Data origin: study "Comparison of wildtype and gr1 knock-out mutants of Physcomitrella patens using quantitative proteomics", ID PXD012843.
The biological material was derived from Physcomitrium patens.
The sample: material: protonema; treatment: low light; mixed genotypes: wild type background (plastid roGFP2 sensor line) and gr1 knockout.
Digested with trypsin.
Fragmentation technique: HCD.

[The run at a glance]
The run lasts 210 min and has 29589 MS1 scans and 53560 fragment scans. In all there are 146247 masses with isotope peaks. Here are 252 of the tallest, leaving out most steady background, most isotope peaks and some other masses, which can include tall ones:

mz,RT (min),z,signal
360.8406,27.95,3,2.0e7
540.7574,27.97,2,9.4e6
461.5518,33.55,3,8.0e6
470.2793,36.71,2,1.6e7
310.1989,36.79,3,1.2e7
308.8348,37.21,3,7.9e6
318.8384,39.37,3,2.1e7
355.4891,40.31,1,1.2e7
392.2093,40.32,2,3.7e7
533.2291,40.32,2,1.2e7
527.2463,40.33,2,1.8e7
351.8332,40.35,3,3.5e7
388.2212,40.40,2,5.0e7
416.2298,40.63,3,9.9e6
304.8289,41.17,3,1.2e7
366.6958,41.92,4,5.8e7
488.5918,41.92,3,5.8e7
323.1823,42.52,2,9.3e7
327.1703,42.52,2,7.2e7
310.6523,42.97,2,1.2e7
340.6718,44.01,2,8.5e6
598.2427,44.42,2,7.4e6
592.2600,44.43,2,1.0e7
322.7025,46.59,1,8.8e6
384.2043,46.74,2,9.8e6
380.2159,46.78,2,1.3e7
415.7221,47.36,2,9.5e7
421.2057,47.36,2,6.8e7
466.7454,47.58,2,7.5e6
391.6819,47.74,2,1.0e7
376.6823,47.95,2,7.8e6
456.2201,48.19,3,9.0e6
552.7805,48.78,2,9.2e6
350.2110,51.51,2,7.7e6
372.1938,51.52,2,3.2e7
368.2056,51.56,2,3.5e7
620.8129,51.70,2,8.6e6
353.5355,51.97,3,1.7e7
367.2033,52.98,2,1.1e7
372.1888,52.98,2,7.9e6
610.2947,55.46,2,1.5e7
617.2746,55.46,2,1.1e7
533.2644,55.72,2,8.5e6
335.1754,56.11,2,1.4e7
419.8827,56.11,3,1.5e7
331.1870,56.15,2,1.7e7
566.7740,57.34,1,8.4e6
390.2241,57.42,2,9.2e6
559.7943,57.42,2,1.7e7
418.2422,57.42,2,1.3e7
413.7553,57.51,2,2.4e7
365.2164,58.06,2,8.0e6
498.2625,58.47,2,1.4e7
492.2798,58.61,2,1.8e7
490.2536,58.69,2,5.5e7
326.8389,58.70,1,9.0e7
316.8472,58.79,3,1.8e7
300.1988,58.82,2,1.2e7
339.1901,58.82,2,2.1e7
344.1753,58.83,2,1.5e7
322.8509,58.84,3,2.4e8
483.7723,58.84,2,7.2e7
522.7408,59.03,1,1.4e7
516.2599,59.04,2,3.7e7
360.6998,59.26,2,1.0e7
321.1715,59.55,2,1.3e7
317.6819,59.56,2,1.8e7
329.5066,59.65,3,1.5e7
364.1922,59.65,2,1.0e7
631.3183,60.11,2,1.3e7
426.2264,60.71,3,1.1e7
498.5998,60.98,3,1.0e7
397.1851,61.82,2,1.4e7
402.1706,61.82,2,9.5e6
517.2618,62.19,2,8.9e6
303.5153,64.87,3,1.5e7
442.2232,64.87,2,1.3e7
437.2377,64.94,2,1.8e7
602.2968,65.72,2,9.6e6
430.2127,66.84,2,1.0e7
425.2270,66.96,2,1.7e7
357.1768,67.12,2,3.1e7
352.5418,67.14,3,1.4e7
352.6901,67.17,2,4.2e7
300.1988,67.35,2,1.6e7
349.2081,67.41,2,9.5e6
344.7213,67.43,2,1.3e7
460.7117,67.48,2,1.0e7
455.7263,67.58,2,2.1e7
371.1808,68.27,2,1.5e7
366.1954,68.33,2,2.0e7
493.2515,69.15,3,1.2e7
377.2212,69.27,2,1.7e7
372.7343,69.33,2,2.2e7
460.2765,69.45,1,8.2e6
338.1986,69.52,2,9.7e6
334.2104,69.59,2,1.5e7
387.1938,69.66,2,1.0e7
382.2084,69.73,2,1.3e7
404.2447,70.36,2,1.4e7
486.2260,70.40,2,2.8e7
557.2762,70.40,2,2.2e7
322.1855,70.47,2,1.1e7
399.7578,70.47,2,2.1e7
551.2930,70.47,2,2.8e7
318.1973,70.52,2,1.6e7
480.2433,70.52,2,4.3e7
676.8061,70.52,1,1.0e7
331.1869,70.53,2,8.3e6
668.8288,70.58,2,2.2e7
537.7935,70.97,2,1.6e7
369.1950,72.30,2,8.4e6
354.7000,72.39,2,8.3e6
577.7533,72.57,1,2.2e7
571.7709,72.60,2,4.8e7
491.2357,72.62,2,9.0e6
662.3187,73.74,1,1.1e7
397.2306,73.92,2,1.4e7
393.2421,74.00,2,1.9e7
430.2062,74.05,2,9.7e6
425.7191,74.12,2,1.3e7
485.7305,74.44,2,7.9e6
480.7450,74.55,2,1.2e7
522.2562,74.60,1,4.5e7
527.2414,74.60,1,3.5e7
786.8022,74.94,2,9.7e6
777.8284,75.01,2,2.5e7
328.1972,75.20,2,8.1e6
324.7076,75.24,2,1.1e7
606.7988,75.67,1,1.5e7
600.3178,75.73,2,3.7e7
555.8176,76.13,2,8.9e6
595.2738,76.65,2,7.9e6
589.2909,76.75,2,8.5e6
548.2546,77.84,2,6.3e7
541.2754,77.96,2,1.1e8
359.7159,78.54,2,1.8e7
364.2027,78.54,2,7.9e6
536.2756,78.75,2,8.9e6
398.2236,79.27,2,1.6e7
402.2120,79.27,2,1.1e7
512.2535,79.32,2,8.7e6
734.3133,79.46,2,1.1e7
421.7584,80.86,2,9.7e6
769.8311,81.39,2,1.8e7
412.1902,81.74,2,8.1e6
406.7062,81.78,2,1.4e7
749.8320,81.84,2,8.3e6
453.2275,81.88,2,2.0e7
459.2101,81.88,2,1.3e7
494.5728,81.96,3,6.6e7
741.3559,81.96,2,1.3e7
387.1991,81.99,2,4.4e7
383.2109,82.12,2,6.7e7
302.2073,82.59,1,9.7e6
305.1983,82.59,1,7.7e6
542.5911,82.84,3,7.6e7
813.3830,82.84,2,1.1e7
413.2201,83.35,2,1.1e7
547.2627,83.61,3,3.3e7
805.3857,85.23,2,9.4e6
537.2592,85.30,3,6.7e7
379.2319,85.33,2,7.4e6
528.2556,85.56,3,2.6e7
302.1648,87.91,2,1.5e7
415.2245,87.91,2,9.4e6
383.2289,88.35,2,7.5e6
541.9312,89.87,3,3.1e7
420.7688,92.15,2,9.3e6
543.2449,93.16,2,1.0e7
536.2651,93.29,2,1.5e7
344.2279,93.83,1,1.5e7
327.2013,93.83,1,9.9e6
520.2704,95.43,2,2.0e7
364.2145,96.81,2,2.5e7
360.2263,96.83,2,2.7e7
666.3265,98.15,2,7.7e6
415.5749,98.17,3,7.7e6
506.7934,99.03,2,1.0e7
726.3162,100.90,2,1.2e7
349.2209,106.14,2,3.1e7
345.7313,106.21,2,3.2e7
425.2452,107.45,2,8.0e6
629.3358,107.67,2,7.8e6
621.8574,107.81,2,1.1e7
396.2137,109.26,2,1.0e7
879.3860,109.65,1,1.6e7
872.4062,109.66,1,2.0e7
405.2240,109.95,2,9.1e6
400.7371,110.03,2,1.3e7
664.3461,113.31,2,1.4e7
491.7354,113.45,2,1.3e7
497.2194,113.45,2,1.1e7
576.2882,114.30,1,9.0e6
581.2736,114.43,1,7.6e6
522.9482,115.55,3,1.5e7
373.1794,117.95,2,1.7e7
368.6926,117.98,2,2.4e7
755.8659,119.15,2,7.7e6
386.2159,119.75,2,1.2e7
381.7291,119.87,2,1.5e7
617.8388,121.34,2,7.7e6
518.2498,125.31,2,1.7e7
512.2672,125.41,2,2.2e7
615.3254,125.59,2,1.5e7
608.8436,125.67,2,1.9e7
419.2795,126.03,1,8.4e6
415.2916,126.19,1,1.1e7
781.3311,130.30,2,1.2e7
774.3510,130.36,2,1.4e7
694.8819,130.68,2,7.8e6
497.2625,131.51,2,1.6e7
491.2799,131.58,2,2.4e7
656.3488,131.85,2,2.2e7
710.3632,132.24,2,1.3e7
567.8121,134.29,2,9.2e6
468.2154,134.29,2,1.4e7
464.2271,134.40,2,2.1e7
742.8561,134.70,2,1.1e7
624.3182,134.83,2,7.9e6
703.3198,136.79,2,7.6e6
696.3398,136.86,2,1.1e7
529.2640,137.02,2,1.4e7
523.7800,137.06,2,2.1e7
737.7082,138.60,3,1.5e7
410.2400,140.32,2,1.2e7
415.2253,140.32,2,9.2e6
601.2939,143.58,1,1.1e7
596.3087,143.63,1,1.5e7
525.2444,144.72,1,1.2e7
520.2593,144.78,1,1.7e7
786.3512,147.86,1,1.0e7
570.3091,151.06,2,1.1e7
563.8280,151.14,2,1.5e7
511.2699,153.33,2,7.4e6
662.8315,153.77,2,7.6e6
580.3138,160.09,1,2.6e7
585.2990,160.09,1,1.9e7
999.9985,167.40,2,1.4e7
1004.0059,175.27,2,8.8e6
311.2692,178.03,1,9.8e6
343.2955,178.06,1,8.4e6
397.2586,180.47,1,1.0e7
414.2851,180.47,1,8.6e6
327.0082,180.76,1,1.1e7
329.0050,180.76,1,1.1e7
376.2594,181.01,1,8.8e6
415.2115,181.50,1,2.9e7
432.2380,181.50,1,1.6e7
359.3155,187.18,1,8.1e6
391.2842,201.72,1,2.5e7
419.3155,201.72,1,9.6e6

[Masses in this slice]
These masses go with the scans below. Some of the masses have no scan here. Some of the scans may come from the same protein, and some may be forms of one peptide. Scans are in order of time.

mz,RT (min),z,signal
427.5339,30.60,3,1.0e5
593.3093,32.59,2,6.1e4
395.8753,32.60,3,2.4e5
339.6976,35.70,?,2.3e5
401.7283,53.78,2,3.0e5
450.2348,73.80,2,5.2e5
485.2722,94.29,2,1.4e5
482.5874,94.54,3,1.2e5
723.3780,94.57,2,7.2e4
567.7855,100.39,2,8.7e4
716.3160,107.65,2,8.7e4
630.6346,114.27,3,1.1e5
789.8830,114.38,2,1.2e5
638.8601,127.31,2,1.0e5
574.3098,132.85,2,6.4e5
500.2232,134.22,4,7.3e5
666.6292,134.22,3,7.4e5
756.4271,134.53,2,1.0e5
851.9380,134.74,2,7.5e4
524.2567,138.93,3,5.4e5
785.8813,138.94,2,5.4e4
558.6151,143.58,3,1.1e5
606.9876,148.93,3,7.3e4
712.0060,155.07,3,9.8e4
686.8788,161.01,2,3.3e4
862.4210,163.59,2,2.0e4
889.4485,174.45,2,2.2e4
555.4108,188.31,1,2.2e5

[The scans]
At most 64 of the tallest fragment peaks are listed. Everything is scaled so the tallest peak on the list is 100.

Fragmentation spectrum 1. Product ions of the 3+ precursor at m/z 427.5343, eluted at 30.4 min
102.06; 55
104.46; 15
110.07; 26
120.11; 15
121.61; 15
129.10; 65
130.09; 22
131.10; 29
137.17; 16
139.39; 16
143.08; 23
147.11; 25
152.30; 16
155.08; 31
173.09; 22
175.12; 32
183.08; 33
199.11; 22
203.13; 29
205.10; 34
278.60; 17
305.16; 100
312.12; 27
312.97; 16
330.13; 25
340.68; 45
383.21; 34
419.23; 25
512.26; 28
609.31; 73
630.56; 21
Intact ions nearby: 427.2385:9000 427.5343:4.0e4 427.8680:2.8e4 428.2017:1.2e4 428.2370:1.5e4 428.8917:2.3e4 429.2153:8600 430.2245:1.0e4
Matched peaks:
| m/z | ion |
|---|---|
| 175.12 | y1 |
| 383.21 | y3 |
| 512.26 | y4 |
| 609.31 | y5 |
| 305.16 | y5^2 |
| 340.68 | y6^2 |
| 330.13 | b3 |
| 183.08 | b2-18 |
| 312.12 | b3-18 |
| 102.06 | a1 |
| 173.09 | a2 |
| 143.08 | internal AA |
| 110.07 | H immonium |
Peptide: EAEEAAAPEAHR 0.99

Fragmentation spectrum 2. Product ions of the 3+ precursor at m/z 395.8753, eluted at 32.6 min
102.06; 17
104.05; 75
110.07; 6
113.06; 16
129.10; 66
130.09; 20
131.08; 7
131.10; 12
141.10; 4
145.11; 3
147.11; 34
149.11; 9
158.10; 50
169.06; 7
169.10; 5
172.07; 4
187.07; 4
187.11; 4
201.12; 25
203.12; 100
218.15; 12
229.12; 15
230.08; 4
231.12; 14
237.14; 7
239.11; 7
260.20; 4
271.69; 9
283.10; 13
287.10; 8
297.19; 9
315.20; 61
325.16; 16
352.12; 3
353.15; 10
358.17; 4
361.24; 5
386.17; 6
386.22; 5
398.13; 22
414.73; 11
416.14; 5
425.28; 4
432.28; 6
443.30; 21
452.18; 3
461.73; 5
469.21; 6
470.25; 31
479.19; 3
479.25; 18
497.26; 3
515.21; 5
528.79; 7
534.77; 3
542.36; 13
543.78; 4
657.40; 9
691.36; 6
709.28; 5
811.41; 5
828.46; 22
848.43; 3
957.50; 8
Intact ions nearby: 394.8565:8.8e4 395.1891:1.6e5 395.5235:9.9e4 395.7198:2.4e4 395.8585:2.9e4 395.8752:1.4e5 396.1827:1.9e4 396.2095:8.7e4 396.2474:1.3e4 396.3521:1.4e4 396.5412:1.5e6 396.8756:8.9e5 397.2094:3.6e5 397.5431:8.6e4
Matched peaks:
| m/z | ion |
|---|---|
| 147.11 | y1 |
| 260.20 | y2 |
| 361.24 | y3 |
| 432.28 | y4 |
| 848.43 | y8 |
| 543.78 | y10^2 |
| 201.12 | b2 |
| 129.10 | y1-18 |
| 130.09 | y1-17 |
| 534.77 | y10-18^2 |
| 102.06 | E immonium |
| 110.07 | H immonium |
Peptide: VTHESAEATLK 0.90

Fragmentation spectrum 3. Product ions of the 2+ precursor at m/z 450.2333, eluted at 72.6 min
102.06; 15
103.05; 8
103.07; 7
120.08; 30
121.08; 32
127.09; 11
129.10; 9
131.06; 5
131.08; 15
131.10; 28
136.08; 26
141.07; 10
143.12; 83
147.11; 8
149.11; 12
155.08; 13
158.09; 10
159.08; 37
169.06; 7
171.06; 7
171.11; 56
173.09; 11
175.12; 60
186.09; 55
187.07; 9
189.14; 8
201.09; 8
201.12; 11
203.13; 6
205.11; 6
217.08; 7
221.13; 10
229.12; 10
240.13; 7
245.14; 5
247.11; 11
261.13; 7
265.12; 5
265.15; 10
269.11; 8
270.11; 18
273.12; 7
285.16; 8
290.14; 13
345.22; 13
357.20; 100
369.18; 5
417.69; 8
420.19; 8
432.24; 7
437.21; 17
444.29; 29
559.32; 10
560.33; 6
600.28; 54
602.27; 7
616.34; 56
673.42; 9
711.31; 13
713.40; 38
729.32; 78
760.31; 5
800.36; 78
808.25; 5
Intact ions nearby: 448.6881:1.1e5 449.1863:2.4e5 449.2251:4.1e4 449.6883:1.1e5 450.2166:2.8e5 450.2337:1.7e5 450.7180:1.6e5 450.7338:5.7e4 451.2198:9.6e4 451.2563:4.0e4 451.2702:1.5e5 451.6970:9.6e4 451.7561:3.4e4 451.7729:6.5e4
Matched peaks:
| m/z | ion |
|---|---|
| 175.12 | y1 |
| 345.22 | y3 |
| 444.29 | y4 |
| 559.32 | y5 |
| 616.34 | y6 |
| 713.40 | y7 |
| 357.20 | y7^2 |
| 187.07 | b2 |
| 158.09 | y1-17 |
| 169.06 | b2-18 |
| 159.08 | a2 |
| 270.11 | internal PGD |
| 369.18 | internal PGDV |
Peptide: DAPGDVGLR 0.99
Another precursor seems to contribute: VAEYFDR, charge 2, m/z 450.22; its peaks: b2 171.11, y2 290.14, y3 437.21, y4 600.28, y5 729.32, y6 800.36

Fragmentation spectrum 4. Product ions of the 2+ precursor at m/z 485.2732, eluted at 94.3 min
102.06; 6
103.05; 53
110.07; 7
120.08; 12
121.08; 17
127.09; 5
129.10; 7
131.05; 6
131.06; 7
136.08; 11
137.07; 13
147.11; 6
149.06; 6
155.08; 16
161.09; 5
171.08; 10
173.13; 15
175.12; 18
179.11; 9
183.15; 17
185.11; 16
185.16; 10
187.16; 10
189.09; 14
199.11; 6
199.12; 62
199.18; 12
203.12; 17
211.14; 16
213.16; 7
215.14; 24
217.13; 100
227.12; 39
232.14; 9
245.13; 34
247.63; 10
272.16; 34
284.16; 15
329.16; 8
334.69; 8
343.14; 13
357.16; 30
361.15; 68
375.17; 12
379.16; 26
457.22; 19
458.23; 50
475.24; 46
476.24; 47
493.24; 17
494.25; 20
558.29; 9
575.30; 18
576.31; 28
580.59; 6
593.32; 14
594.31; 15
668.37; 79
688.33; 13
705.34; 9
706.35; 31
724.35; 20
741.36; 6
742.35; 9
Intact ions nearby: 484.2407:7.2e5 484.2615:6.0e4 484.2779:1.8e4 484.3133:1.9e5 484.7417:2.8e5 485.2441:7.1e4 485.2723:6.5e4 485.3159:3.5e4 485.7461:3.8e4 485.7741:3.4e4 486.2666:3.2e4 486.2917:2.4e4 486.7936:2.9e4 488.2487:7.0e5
Matched peaks:
| m/z | ion |
|---|---|
| 175.12 | y1 |
| 232.14 | y2 |
| 458.23 | y4 |
| 668.37 | y6 |
| 334.69 | y6^2 |
| 189.09 | b2 |
| 171.08 | b2-18 |
| 284.16 | b3-18 |
| 161.09 | a2 |
| 102.06 | E immonium |
Peptide: TSLPLPEGR 0.98

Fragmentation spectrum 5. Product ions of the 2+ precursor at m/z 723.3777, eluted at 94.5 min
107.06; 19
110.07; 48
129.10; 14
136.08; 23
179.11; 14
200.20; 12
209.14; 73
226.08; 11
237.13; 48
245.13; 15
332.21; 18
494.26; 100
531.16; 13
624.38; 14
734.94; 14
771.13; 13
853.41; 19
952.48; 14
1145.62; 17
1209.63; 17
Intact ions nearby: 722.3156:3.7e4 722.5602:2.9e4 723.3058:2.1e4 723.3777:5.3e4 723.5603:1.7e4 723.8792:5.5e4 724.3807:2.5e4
Matched peaks:
| m/z | ion |
|---|---|
| 494.26 | y4 |
| 1209.63 | y10 |
| 237.13 | b2 |
| 853.41 | b7 |
| 952.48 | b8 |
| 129.10 | y1-18 |
| 1145.62 | y10-64 |
| 332.21 | b3-18 |
| 209.14 | a2 |
| 110.07 | H immonium |
| 136.08 | Y immonium |
Peptide: HVIQDM(+15.99)LVPSYK 0.90

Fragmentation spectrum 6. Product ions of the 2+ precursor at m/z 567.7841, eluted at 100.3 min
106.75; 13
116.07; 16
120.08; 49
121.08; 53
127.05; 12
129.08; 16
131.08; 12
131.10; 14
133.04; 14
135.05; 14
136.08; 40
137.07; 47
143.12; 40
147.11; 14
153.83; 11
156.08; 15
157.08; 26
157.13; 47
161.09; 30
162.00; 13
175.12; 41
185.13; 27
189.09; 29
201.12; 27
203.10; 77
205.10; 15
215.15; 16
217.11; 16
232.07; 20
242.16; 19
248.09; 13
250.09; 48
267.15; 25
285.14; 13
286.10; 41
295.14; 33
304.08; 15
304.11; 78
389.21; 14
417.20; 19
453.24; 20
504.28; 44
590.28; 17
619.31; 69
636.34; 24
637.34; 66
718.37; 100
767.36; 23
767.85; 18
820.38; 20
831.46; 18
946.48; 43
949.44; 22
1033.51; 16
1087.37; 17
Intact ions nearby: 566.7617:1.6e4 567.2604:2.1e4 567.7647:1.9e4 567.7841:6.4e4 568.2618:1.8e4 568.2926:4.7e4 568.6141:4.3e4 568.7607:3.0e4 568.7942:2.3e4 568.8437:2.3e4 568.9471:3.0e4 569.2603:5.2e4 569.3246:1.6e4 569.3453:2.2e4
Matched peaks:
| m/z | ion |
|---|---|
| 175.12 | y1 |
| 504.28 | y4 |
| 619.31 | y5 |
| 718.37 | y6 |
| 831.46 | y7 |
| 946.48 | y8 |
| 1033.51 | y9 |
| 189.09 | b2 |
| 304.11 | b3 |
| 417.20 | b4 |
| 286.10 | b3-18 |
| 161.09 | a2 |
| 389.21 | a4 |
Peptide: TSDIVDSIER 0.99

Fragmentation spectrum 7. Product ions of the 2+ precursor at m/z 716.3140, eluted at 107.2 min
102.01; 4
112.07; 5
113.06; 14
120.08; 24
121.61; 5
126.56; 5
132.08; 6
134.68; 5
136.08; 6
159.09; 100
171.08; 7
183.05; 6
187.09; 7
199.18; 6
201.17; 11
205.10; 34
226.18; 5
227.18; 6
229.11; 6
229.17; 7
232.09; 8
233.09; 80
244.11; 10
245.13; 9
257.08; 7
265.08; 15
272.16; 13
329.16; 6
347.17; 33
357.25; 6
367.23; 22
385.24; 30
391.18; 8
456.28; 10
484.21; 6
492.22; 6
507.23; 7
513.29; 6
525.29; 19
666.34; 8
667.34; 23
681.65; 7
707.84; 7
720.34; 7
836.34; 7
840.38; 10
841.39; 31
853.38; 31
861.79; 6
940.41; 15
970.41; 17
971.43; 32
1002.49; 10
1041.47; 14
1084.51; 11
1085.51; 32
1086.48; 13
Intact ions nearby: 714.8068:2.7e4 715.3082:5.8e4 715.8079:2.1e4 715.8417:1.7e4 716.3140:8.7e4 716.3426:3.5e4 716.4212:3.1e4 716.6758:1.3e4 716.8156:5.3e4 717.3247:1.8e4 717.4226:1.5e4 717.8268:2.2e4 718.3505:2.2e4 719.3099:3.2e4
Matched peaks: -
Peptide: none found

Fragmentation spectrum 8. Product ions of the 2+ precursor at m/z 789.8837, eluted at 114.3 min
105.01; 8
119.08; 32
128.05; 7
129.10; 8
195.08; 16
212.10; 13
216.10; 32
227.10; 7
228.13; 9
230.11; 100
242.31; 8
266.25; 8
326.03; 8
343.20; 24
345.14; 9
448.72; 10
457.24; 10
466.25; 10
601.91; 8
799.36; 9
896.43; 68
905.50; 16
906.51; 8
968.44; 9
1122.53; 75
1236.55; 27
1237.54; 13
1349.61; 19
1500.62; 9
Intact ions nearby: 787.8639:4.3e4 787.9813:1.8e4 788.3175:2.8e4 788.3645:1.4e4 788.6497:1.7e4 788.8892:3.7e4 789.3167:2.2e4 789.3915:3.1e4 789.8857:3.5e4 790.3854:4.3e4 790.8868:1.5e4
Matched peaks:
| m/z | ion |
|---|---|
| 466.25 | y4 |
| 896.43 | y8 |
| 448.72 | y8^2 |
| 1122.53 | y10 |
| 1236.55 | y11 |
| 230.11 | b2 |
| 343.20 | b3 |
| 457.24 | b4 |
| 212.10 | b2-18 |
| 227.10 | internal PE |
| 228.13 | internal IN |
Peptide: TQINPEPGFEYAGR 0.90

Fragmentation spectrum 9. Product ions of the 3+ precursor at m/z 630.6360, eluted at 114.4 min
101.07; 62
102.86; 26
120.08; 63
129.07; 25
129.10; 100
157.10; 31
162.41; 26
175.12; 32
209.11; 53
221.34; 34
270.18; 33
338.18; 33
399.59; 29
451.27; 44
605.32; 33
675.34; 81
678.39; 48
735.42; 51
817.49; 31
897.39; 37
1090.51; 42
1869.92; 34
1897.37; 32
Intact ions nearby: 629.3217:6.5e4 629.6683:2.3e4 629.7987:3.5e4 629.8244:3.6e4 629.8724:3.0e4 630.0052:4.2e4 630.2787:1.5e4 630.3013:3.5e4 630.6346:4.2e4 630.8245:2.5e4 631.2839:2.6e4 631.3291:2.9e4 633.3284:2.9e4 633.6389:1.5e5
Matched peaks:
| m/z | ion |
|---|---|
| 175.12 | y1 |
| 338.18 | y2 |
| 451.27 | y3 |
| 678.39 | y5 |
| 735.42 | y6 |
| 897.39 | b8 |
| 1090.51 | y9-17 |
| 101.07 | Q immonium |
| 120.08 | F immonium |
Peptide: FDGHPEVDEQGNILYR at M+1 0.90

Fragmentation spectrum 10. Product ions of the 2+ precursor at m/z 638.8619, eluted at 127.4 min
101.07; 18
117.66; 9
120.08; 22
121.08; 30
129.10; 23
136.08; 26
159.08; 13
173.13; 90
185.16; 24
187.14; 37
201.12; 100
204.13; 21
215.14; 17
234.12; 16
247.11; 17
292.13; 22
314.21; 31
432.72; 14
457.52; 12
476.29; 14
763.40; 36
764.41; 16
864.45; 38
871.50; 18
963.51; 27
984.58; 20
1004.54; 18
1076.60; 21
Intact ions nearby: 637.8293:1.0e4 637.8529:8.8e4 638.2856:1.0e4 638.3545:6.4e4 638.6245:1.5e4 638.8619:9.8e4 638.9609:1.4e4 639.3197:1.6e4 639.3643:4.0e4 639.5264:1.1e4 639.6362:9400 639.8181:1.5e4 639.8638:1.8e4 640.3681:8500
Matched peaks:
| m/z | ion |
|---|---|
| 204.13 | y2 |
| 763.40 | y7 |
| 864.45 | y8 |
| 432.72 | y8^2 |
| 963.51 | y9 |
| 1076.60 | y10 |
| 201.12 | b2 |
| 314.21 | b3 |
| 129.10 | y1-18 |
| 173.13 | a2 |
| 136.08 | Y immonium |
Peptide: TVIVTPELGYGK 0.90

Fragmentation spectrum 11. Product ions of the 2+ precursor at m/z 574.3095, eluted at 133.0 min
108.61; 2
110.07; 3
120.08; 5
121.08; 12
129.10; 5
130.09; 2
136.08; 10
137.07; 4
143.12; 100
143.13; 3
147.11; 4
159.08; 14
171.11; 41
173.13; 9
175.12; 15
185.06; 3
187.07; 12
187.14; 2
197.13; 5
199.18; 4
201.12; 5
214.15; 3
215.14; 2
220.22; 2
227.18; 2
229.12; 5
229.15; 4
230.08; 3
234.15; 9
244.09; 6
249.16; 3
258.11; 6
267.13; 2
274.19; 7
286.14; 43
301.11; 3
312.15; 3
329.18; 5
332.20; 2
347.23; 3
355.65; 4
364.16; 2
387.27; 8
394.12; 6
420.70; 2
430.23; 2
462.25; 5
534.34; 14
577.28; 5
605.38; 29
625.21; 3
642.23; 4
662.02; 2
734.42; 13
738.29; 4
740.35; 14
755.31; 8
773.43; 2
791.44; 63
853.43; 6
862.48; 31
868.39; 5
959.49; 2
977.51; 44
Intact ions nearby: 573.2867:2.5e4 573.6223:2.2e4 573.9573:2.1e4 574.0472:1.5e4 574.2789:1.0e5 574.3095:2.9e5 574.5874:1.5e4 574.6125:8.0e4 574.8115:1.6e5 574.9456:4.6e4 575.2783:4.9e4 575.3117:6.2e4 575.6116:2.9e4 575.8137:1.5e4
Matched peaks:
| m/z | ion |
|---|---|
| 175.12 | y1 |
| 274.19 | y2 |
| 387.27 | y3 |
| 534.34 | y4 |
| 605.38 | y5 |
| 734.42 | y6 |
| 791.44 | y7 |
| 862.48 | y8 |
| 977.51 | y9 |
| 171.11 | b2 |
| 286.14 | b3 |
| 773.43 | y7-18 |
| 959.49 | y9-18 |
| 143.12 | a2 |
| 159.08 | internal DA-28 |
| 187.07 | internal DA |
| 201.12 | internal LD-28 |
| 229.12 | internal LD |
| 244.09 | internal DAG |
| 258.11 | internal AGE |
| 332.20 | internal AFI |
| 120.08 | F immonium |
Peptide: GLDAGEAFIVR 0.99

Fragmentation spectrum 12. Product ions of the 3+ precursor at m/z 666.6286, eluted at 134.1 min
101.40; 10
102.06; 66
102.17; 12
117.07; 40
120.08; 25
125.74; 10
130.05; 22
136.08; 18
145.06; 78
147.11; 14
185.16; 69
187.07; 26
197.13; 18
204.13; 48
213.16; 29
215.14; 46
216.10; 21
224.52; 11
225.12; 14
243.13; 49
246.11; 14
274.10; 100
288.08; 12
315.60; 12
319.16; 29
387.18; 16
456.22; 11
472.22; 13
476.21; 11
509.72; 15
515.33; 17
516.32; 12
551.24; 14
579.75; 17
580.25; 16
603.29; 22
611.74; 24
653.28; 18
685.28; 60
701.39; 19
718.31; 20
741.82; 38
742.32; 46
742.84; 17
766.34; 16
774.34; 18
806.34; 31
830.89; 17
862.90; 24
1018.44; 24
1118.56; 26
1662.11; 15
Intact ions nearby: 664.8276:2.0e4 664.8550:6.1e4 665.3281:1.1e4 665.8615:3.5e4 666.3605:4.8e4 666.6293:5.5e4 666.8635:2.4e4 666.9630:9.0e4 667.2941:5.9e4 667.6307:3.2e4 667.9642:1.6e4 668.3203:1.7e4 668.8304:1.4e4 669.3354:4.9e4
Matched peaks:
| m/z | ion |
|---|---|
| 147.11 | y1 |
| 204.13 | y2 |
| 319.16 | y3 |
| 456.22 | y4 |
| 603.29 | y5 |
| 718.31 | y6 |
| 1018.44 | y8 |
| 509.72 | y8^2 |
| 611.74 | y10^2 |
| 685.28 | y11^2 |
| 741.82 | y12^2 |
| 806.34 | y13^2 |
| 862.90 | y14^2 |
| 145.06 | b2 |
| 274.10 | b3 |
| 387.18 | b4 |
| 579.75 | y10-64^2 |
| 830.89 | y14-64^2 |
| 117.07 | a2 |
| 246.11 | a3 |
| 187.07 | internal GE |
| 215.14 | internal EL-28 |
| 225.12 | internal EL-18 |
| 243.13 | internal EL |
| 102.06 | E immonium |
| 120.08 | F immonium |
| 136.08 | Y immonium |
| 742.32 | y12^2 isotope |
Peptide: SGELEIFGM(+15.99)HYDFHDGK 0.99

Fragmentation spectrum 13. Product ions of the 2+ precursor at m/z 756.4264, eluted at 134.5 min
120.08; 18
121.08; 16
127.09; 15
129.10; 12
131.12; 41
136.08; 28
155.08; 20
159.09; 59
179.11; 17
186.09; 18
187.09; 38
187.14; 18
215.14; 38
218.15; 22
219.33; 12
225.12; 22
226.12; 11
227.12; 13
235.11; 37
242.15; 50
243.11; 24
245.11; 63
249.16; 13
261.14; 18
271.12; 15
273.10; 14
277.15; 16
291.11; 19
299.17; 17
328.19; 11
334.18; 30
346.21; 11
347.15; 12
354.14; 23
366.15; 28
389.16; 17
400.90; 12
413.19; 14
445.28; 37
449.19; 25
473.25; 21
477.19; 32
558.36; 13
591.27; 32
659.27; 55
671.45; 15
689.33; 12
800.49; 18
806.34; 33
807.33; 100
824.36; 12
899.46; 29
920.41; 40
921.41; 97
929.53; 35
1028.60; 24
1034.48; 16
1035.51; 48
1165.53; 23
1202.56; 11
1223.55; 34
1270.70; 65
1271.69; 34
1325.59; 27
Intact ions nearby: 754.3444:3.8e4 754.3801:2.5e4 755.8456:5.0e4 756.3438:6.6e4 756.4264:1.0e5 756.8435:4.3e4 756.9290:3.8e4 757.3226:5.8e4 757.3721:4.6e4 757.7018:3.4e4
Matched peaks:
| m/z | ion |
|---|---|
| 218.15 | y2 |
| 346.21 | y3 |
| 445.28 | y4 |
| 558.36 | y5 |
| 671.45 | y6 |
| 800.49 | y7 |
| 929.53 | y8 |
| 1028.60 | y9 |
| 1270.70 | y12 |
| 242.15 | b2 |
| 299.17 | b3 |
| 129.10 | y1-18 |
| 225.12 | b2-17 |
Peptide: IQGGQVEELIVQAK 0.99

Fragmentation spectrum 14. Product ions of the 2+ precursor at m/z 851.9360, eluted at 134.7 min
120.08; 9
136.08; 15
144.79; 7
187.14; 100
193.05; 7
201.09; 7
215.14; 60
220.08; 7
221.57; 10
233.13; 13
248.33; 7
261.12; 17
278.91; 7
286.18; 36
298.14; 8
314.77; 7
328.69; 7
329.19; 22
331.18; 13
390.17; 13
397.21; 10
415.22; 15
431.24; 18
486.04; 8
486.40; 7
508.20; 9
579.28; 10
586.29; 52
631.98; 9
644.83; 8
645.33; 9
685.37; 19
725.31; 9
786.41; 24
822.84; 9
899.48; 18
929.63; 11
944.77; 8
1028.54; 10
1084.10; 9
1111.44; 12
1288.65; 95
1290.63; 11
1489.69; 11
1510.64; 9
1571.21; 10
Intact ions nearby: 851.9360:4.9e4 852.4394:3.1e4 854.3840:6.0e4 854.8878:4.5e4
Matched peaks:
| m/z | ion |
|---|---|
| 329.19 | y3 |
| 586.29 | y6 |
| 685.37 | y7 |
| 786.41 | y8 |
| 899.48 | y9 |
| 1028.54 | y10 |
| 1288.65 | y12 |
| 644.83 | y12^2 |
| 215.14 | b2 |
| 286.18 | b3 |
| 415.22 | b4 |
| 397.21 | b4-18 |
| 187.14 | a2 |
| 201.09 | internal AE |
| 233.13 | internal PY-28 |
| 261.12 | internal PY |
| 298.14 | internal AEP |
| 390.17 | internal EPY |
| 136.08 | Y immonium |
| 645.33 | y12^2 isotope |
Peptide: TIAEPYELTVGAEPGR 0.99

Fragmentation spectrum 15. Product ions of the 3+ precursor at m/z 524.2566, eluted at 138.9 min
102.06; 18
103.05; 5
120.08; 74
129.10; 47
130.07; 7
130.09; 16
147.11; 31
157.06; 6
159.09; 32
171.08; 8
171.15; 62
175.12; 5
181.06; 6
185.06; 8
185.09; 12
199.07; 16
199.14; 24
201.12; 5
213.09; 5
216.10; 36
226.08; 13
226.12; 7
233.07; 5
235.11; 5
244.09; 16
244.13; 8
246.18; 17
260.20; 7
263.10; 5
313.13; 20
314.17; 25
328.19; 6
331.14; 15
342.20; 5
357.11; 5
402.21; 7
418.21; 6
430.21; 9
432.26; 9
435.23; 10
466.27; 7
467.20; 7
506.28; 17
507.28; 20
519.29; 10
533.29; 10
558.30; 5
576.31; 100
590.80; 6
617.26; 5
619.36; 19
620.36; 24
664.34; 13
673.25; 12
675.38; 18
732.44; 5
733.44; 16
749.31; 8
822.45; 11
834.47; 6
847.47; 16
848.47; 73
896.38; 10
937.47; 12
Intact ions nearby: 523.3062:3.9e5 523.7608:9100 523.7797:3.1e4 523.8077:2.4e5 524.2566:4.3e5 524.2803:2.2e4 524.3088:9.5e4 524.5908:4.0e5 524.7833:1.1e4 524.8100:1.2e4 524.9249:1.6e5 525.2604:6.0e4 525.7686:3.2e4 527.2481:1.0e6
Matched peaks:
| m/z | ion |
|---|---|
| 147.11 | y1 |
| 246.18 | y2 |
| 432.26 | y3 |
| 519.29 | y4 |
| 576.31 | y5 |
| 675.38 | y6 |
| 822.45 | y7 |
| 937.47 | y8 |
| 533.29 | y9^2 |
| 590.80 | y10^2 |
| 664.34 | y11^2 |
| 244.09 | b2 |
| 749.31 | b6 |
| 896.38 | b7 |
| 129.10 | y1-18 |
| 130.09 | y1-17 |
| 558.30 | y5-18 |
| 226.08 | b2-18 |
| 617.26 | b5-17 |
| 216.10 | a2 |
| 235.11 | internal FD-28 |
| 244.13 | internal DK |
| 263.10 | internal FD |
| 313.13 | internal GSW-18 |
| 331.14 | internal GSW |
| 430.21 | internal VGSW |
| 102.06 | E immonium |
| 120.08 | F immonium |
| 159.09 | W immonium |
Peptide: NEFDKDFVGSWVK 0.99

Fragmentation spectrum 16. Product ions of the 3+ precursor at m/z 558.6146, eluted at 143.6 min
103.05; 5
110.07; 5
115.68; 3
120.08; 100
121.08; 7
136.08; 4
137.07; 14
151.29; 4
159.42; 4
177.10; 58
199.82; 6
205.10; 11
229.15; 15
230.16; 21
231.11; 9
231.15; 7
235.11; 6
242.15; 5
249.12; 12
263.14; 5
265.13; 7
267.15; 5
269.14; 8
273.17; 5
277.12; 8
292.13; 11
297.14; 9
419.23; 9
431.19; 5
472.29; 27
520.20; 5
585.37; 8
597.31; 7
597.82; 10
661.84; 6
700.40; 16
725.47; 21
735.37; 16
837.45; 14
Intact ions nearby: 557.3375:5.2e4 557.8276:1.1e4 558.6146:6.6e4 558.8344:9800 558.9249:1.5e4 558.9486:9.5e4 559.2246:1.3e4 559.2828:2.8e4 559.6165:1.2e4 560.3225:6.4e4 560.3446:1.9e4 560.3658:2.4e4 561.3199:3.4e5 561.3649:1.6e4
Matched peaks:
| m/z | ion |
|---|---|
| 472.29 | y4 |
| 585.37 | y5 |
| 700.40 | y6 |
| 837.45 | y7 |
| 419.23 | y7^2 |
| 597.31 | y10^2 |
| 661.84 | y11^2 |
| 735.37 | y12^2 |
| 205.10 | b2 |
| 177.10 | a2 |
| 249.12 | internal FE-28 |
| 277.12 | internal FE |
| 110.07 | H immonium |
| 120.08 | F immonium |
| 597.82 | y10^2 isotope |
Peptide: GFFEENLHDIPLSR 0.99

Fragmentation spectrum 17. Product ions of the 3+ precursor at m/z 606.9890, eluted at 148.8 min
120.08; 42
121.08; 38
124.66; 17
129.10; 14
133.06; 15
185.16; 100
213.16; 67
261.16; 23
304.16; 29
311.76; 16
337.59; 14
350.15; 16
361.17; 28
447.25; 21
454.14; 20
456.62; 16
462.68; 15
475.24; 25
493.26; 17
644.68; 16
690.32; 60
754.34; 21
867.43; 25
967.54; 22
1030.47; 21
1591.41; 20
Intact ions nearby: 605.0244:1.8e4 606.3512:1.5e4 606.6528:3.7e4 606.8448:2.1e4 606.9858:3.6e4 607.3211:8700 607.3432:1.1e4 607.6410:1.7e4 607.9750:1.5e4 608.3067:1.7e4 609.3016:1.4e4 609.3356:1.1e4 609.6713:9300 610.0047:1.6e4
Matched peaks:
| m/z | ion |
|---|---|
| 304.16 | y2 |
| 754.34 | y6 |
| 1030.47 | y8 |
| 690.32 | y11^2 |
| 213.16 | b2 |
| 185.16 | a2 |
| 261.16 | internal IF |
| 350.15 | internal PDH |
| 120.08 | F immonium |
Peptide: IVLIPDHYIFTSDER at M+1 0.90

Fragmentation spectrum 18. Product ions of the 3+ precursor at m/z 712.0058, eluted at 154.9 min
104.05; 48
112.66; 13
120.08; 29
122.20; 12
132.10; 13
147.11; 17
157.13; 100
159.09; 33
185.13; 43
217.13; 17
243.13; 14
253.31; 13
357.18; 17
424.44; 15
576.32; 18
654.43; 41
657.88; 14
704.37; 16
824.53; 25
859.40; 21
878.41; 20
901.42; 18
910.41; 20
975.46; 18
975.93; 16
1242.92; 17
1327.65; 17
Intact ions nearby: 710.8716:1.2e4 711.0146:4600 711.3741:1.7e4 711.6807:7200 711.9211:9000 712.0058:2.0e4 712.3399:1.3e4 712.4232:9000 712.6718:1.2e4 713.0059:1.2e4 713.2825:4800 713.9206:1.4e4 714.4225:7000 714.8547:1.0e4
Matched peaks:
| m/z | ion |
|---|---|
| 147.11 | y1 |
| 576.32 | y5 |
| 1327.65 | y11 |
| 859.40 | y14^2 |
| 975.46 | y16^2 |
| 185.13 | b2 |
| 901.42 | y15-17^2 |
| 157.13 | a2 |
| 104.05 | M immonium |
| 120.08 | F immonium |
| 159.09 | W immonium |
Peptide: ALMTM(+15.99)NEFDKDFVGSWVK 0.85

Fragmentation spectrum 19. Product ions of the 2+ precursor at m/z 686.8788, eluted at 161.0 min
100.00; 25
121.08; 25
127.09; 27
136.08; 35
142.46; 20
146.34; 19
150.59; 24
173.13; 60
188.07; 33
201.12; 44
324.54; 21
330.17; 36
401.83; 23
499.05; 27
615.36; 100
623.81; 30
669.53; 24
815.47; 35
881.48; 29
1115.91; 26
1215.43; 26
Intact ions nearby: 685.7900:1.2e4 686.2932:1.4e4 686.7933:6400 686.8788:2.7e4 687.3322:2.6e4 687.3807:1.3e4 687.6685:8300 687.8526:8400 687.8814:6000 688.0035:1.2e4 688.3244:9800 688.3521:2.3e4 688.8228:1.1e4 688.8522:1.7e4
Matched peaks:
| m/z | ion |
|---|---|
| 615.36 | y5 |
| 815.47 | y7 |
| 201.12 | b2 |
| 330.17 | b3 |
| 173.13 | a2 |
Peptide: SIEIDSLPPFVR 0.90

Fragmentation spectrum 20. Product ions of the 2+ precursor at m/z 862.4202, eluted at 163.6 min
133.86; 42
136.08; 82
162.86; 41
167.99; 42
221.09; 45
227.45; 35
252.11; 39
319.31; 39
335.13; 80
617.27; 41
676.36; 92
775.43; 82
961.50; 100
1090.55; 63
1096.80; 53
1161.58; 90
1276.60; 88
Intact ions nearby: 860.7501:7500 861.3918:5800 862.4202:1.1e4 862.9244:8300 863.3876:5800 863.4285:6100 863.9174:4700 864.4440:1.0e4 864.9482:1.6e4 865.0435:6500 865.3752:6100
Matched peaks:
| m/z | ion |
|---|---|
| 676.36 | y6 |
| 775.43 | y7 |
| 961.50 | y8 |
| 1090.55 | y9 |
| 1161.58 | y10 |
| 1276.60 | y11 |
| 221.09 | b2 |
| 335.13 | b3 |
| 136.08 | Y immonium |
Peptide: YGNLDAEWVSDIVSR 0.99

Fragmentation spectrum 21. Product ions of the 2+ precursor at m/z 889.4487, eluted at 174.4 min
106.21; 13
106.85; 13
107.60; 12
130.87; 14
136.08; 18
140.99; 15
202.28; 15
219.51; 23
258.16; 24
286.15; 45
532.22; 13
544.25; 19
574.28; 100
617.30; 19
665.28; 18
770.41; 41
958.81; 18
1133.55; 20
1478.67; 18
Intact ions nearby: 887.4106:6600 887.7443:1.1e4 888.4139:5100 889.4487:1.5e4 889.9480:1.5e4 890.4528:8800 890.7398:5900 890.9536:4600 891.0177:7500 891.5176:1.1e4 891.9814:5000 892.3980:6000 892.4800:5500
Matched peaks:
| m/z | ion |
|---|---|
| 574.28 | y6 |
| 770.41 | y8 |
| 286.15 | b2 |
| 532.22 | b4 |
| 258.16 | a2 |
| 136.08 | Y immonium |
Peptide: VWMDLYSLPVPGTDGK 0.90

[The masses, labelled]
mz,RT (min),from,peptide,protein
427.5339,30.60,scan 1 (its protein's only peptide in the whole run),EAEEAAAPEAHR,Uncharacterized protein (A0A7I4BWR1) (rests on one peptide)
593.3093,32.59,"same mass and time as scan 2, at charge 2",VTHESAEATLK,Isocitrate dehydrogenase [NADP] (A0A2K1IW70)
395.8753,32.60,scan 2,VTHESAEATLK,Isocitrate dehydrogenase [NADP] (A0A2K1IW70)
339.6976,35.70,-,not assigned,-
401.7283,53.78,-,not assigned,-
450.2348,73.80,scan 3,DAPGDVGLR,Uncharacterized protein (A0A2K1I9U6)
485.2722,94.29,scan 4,TSLPLPEGR,ATP-dependent 6-phosphofructokinase (A0A2K1IV42)
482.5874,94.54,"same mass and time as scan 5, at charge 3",HVIQDM(+15.99)LVPSYK,Delta(24)-sterol reductase (A9SWY7)
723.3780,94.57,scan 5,HVIQDM(+15.99)LVPSYK,Delta(24)-sterol reductase (A9SWY7)
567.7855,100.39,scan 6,TSDIVDSIER,ATP-dependent 6-phosphofructokinase (A0A2K1IV42)
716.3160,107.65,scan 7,not assigned,-
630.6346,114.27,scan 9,FDGHPEVDEQGNILYR at M+1,Iron-sulfur cluster biosynthesis family protein (A0A2K1IF29)
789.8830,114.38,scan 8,TQINPEPGFEYAGR,Delta(24)-sterol reductase (A9SWY7)
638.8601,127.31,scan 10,TVIVTPELGYGK,peptidylprolyl isomerase (A0A2K1IDE4)
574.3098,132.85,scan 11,GLDAGEAFIVR,Carbonic anhydrase (A0A2K1KBP3)
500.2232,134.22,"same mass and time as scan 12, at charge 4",SGELEIFGM(+15.99)HYDFHDGK,Carbonic anhydrase (A0A2K1KBP3)
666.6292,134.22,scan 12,SGELEIFGM(+15.99)HYDFHDGK,Carbonic anhydrase (A0A2K1KBP3)
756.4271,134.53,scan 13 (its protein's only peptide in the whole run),IQGGQVEELIVQAK,NADH dehydrogenase [ubiquinone] 1 alpha subcomplex subunit 5 (A0A2K1KJE1) (rests on one peptide)
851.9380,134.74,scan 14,TIAEPYELTVGAEPGR,peptidylprolyl isomerase (A0A2K1IDE4)
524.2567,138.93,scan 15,NEFDKDFVGSWVK,Carbonic anhydrase (A0A2K1KBP3)
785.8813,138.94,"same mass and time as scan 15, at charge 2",NEFDKDFVGSWVK,Carbonic anhydrase (A0A2K1KBP3)
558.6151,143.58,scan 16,GFFEENLHDIPLSR,ATP-dependent 6-phosphofructokinase (A0A2K1IV42)
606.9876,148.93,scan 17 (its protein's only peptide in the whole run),IVLIPDHYIFTSDER at M+1,Aconitase/3-isopropylmalate dehydratase large subunit alpha/beta/alpha domain-containing protein (A9TGU1) (rests on one peptide)
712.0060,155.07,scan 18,ALMTM(+15.99)NEFDKDFVGSWVK,Carbonic anhydrase (A0A2K1KBP3)
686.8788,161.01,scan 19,SIEIDSLPPFVR,Iron-sulfur cluster biosynthesis family protein (A0A2K1IF29)
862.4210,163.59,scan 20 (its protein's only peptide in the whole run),YGNLDAEWVSDIVSR,Uncharacterized protein (A0A2K1KBF4) (rests on one peptide)
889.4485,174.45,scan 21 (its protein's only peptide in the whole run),VWMDLYSLPVPGTDGK,Aconitase/3-isopropylmalate dehydratase large subunit alpha/beta/alpha domain-containing protein (A9TGU1) (rests on one peptide)
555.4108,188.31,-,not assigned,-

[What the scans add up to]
- Scans 4, 6 and 16: 3 peptides of ATP-dependent 6-phosphofructokinase (LOC112273596, A0A2K1IV42). These scans cover residues 113-121, 228-241 and 264-273 of its 544 residues.
- Scans 5 and 8: 2 peptides of Delta(24)-sterol reductase (LOC112284728, A9SWY7). These scans cover residues 392-403 and 434-447 of its 566 residues.
- Scans 9 and 19: 2 peptides of Iron-sulfur cluster biosynthesis family protein (PHYPA_028480, A0A2K1IF29). These scans cover residues 139-150 and 389-404 of its 586 residues.
- Scans 10 and 14: 2 peptides of peptidylprolyl isomerase (PHYPA_029450, A0A2K1IDE4). These scans cover residues 221-236 and 276-287 of its 313 residues.
- Scans 11, 12, 15 and 18: 4 peptides of Carbonic anhydrase (LOC112284757, A0A2K1KBP3). These scans cover residues 144-154, 203-220 and 269-285 of its 304 residues.
- Scans 17 and 21: 2 peptides of Aconitase/3-isopropylmalate dehydratase large subunit alpha/beta/alpha domain-containing protein (LOC112281814, A9TGU1). These scans cover residues 136-150 and 421-436 of its 518 residues.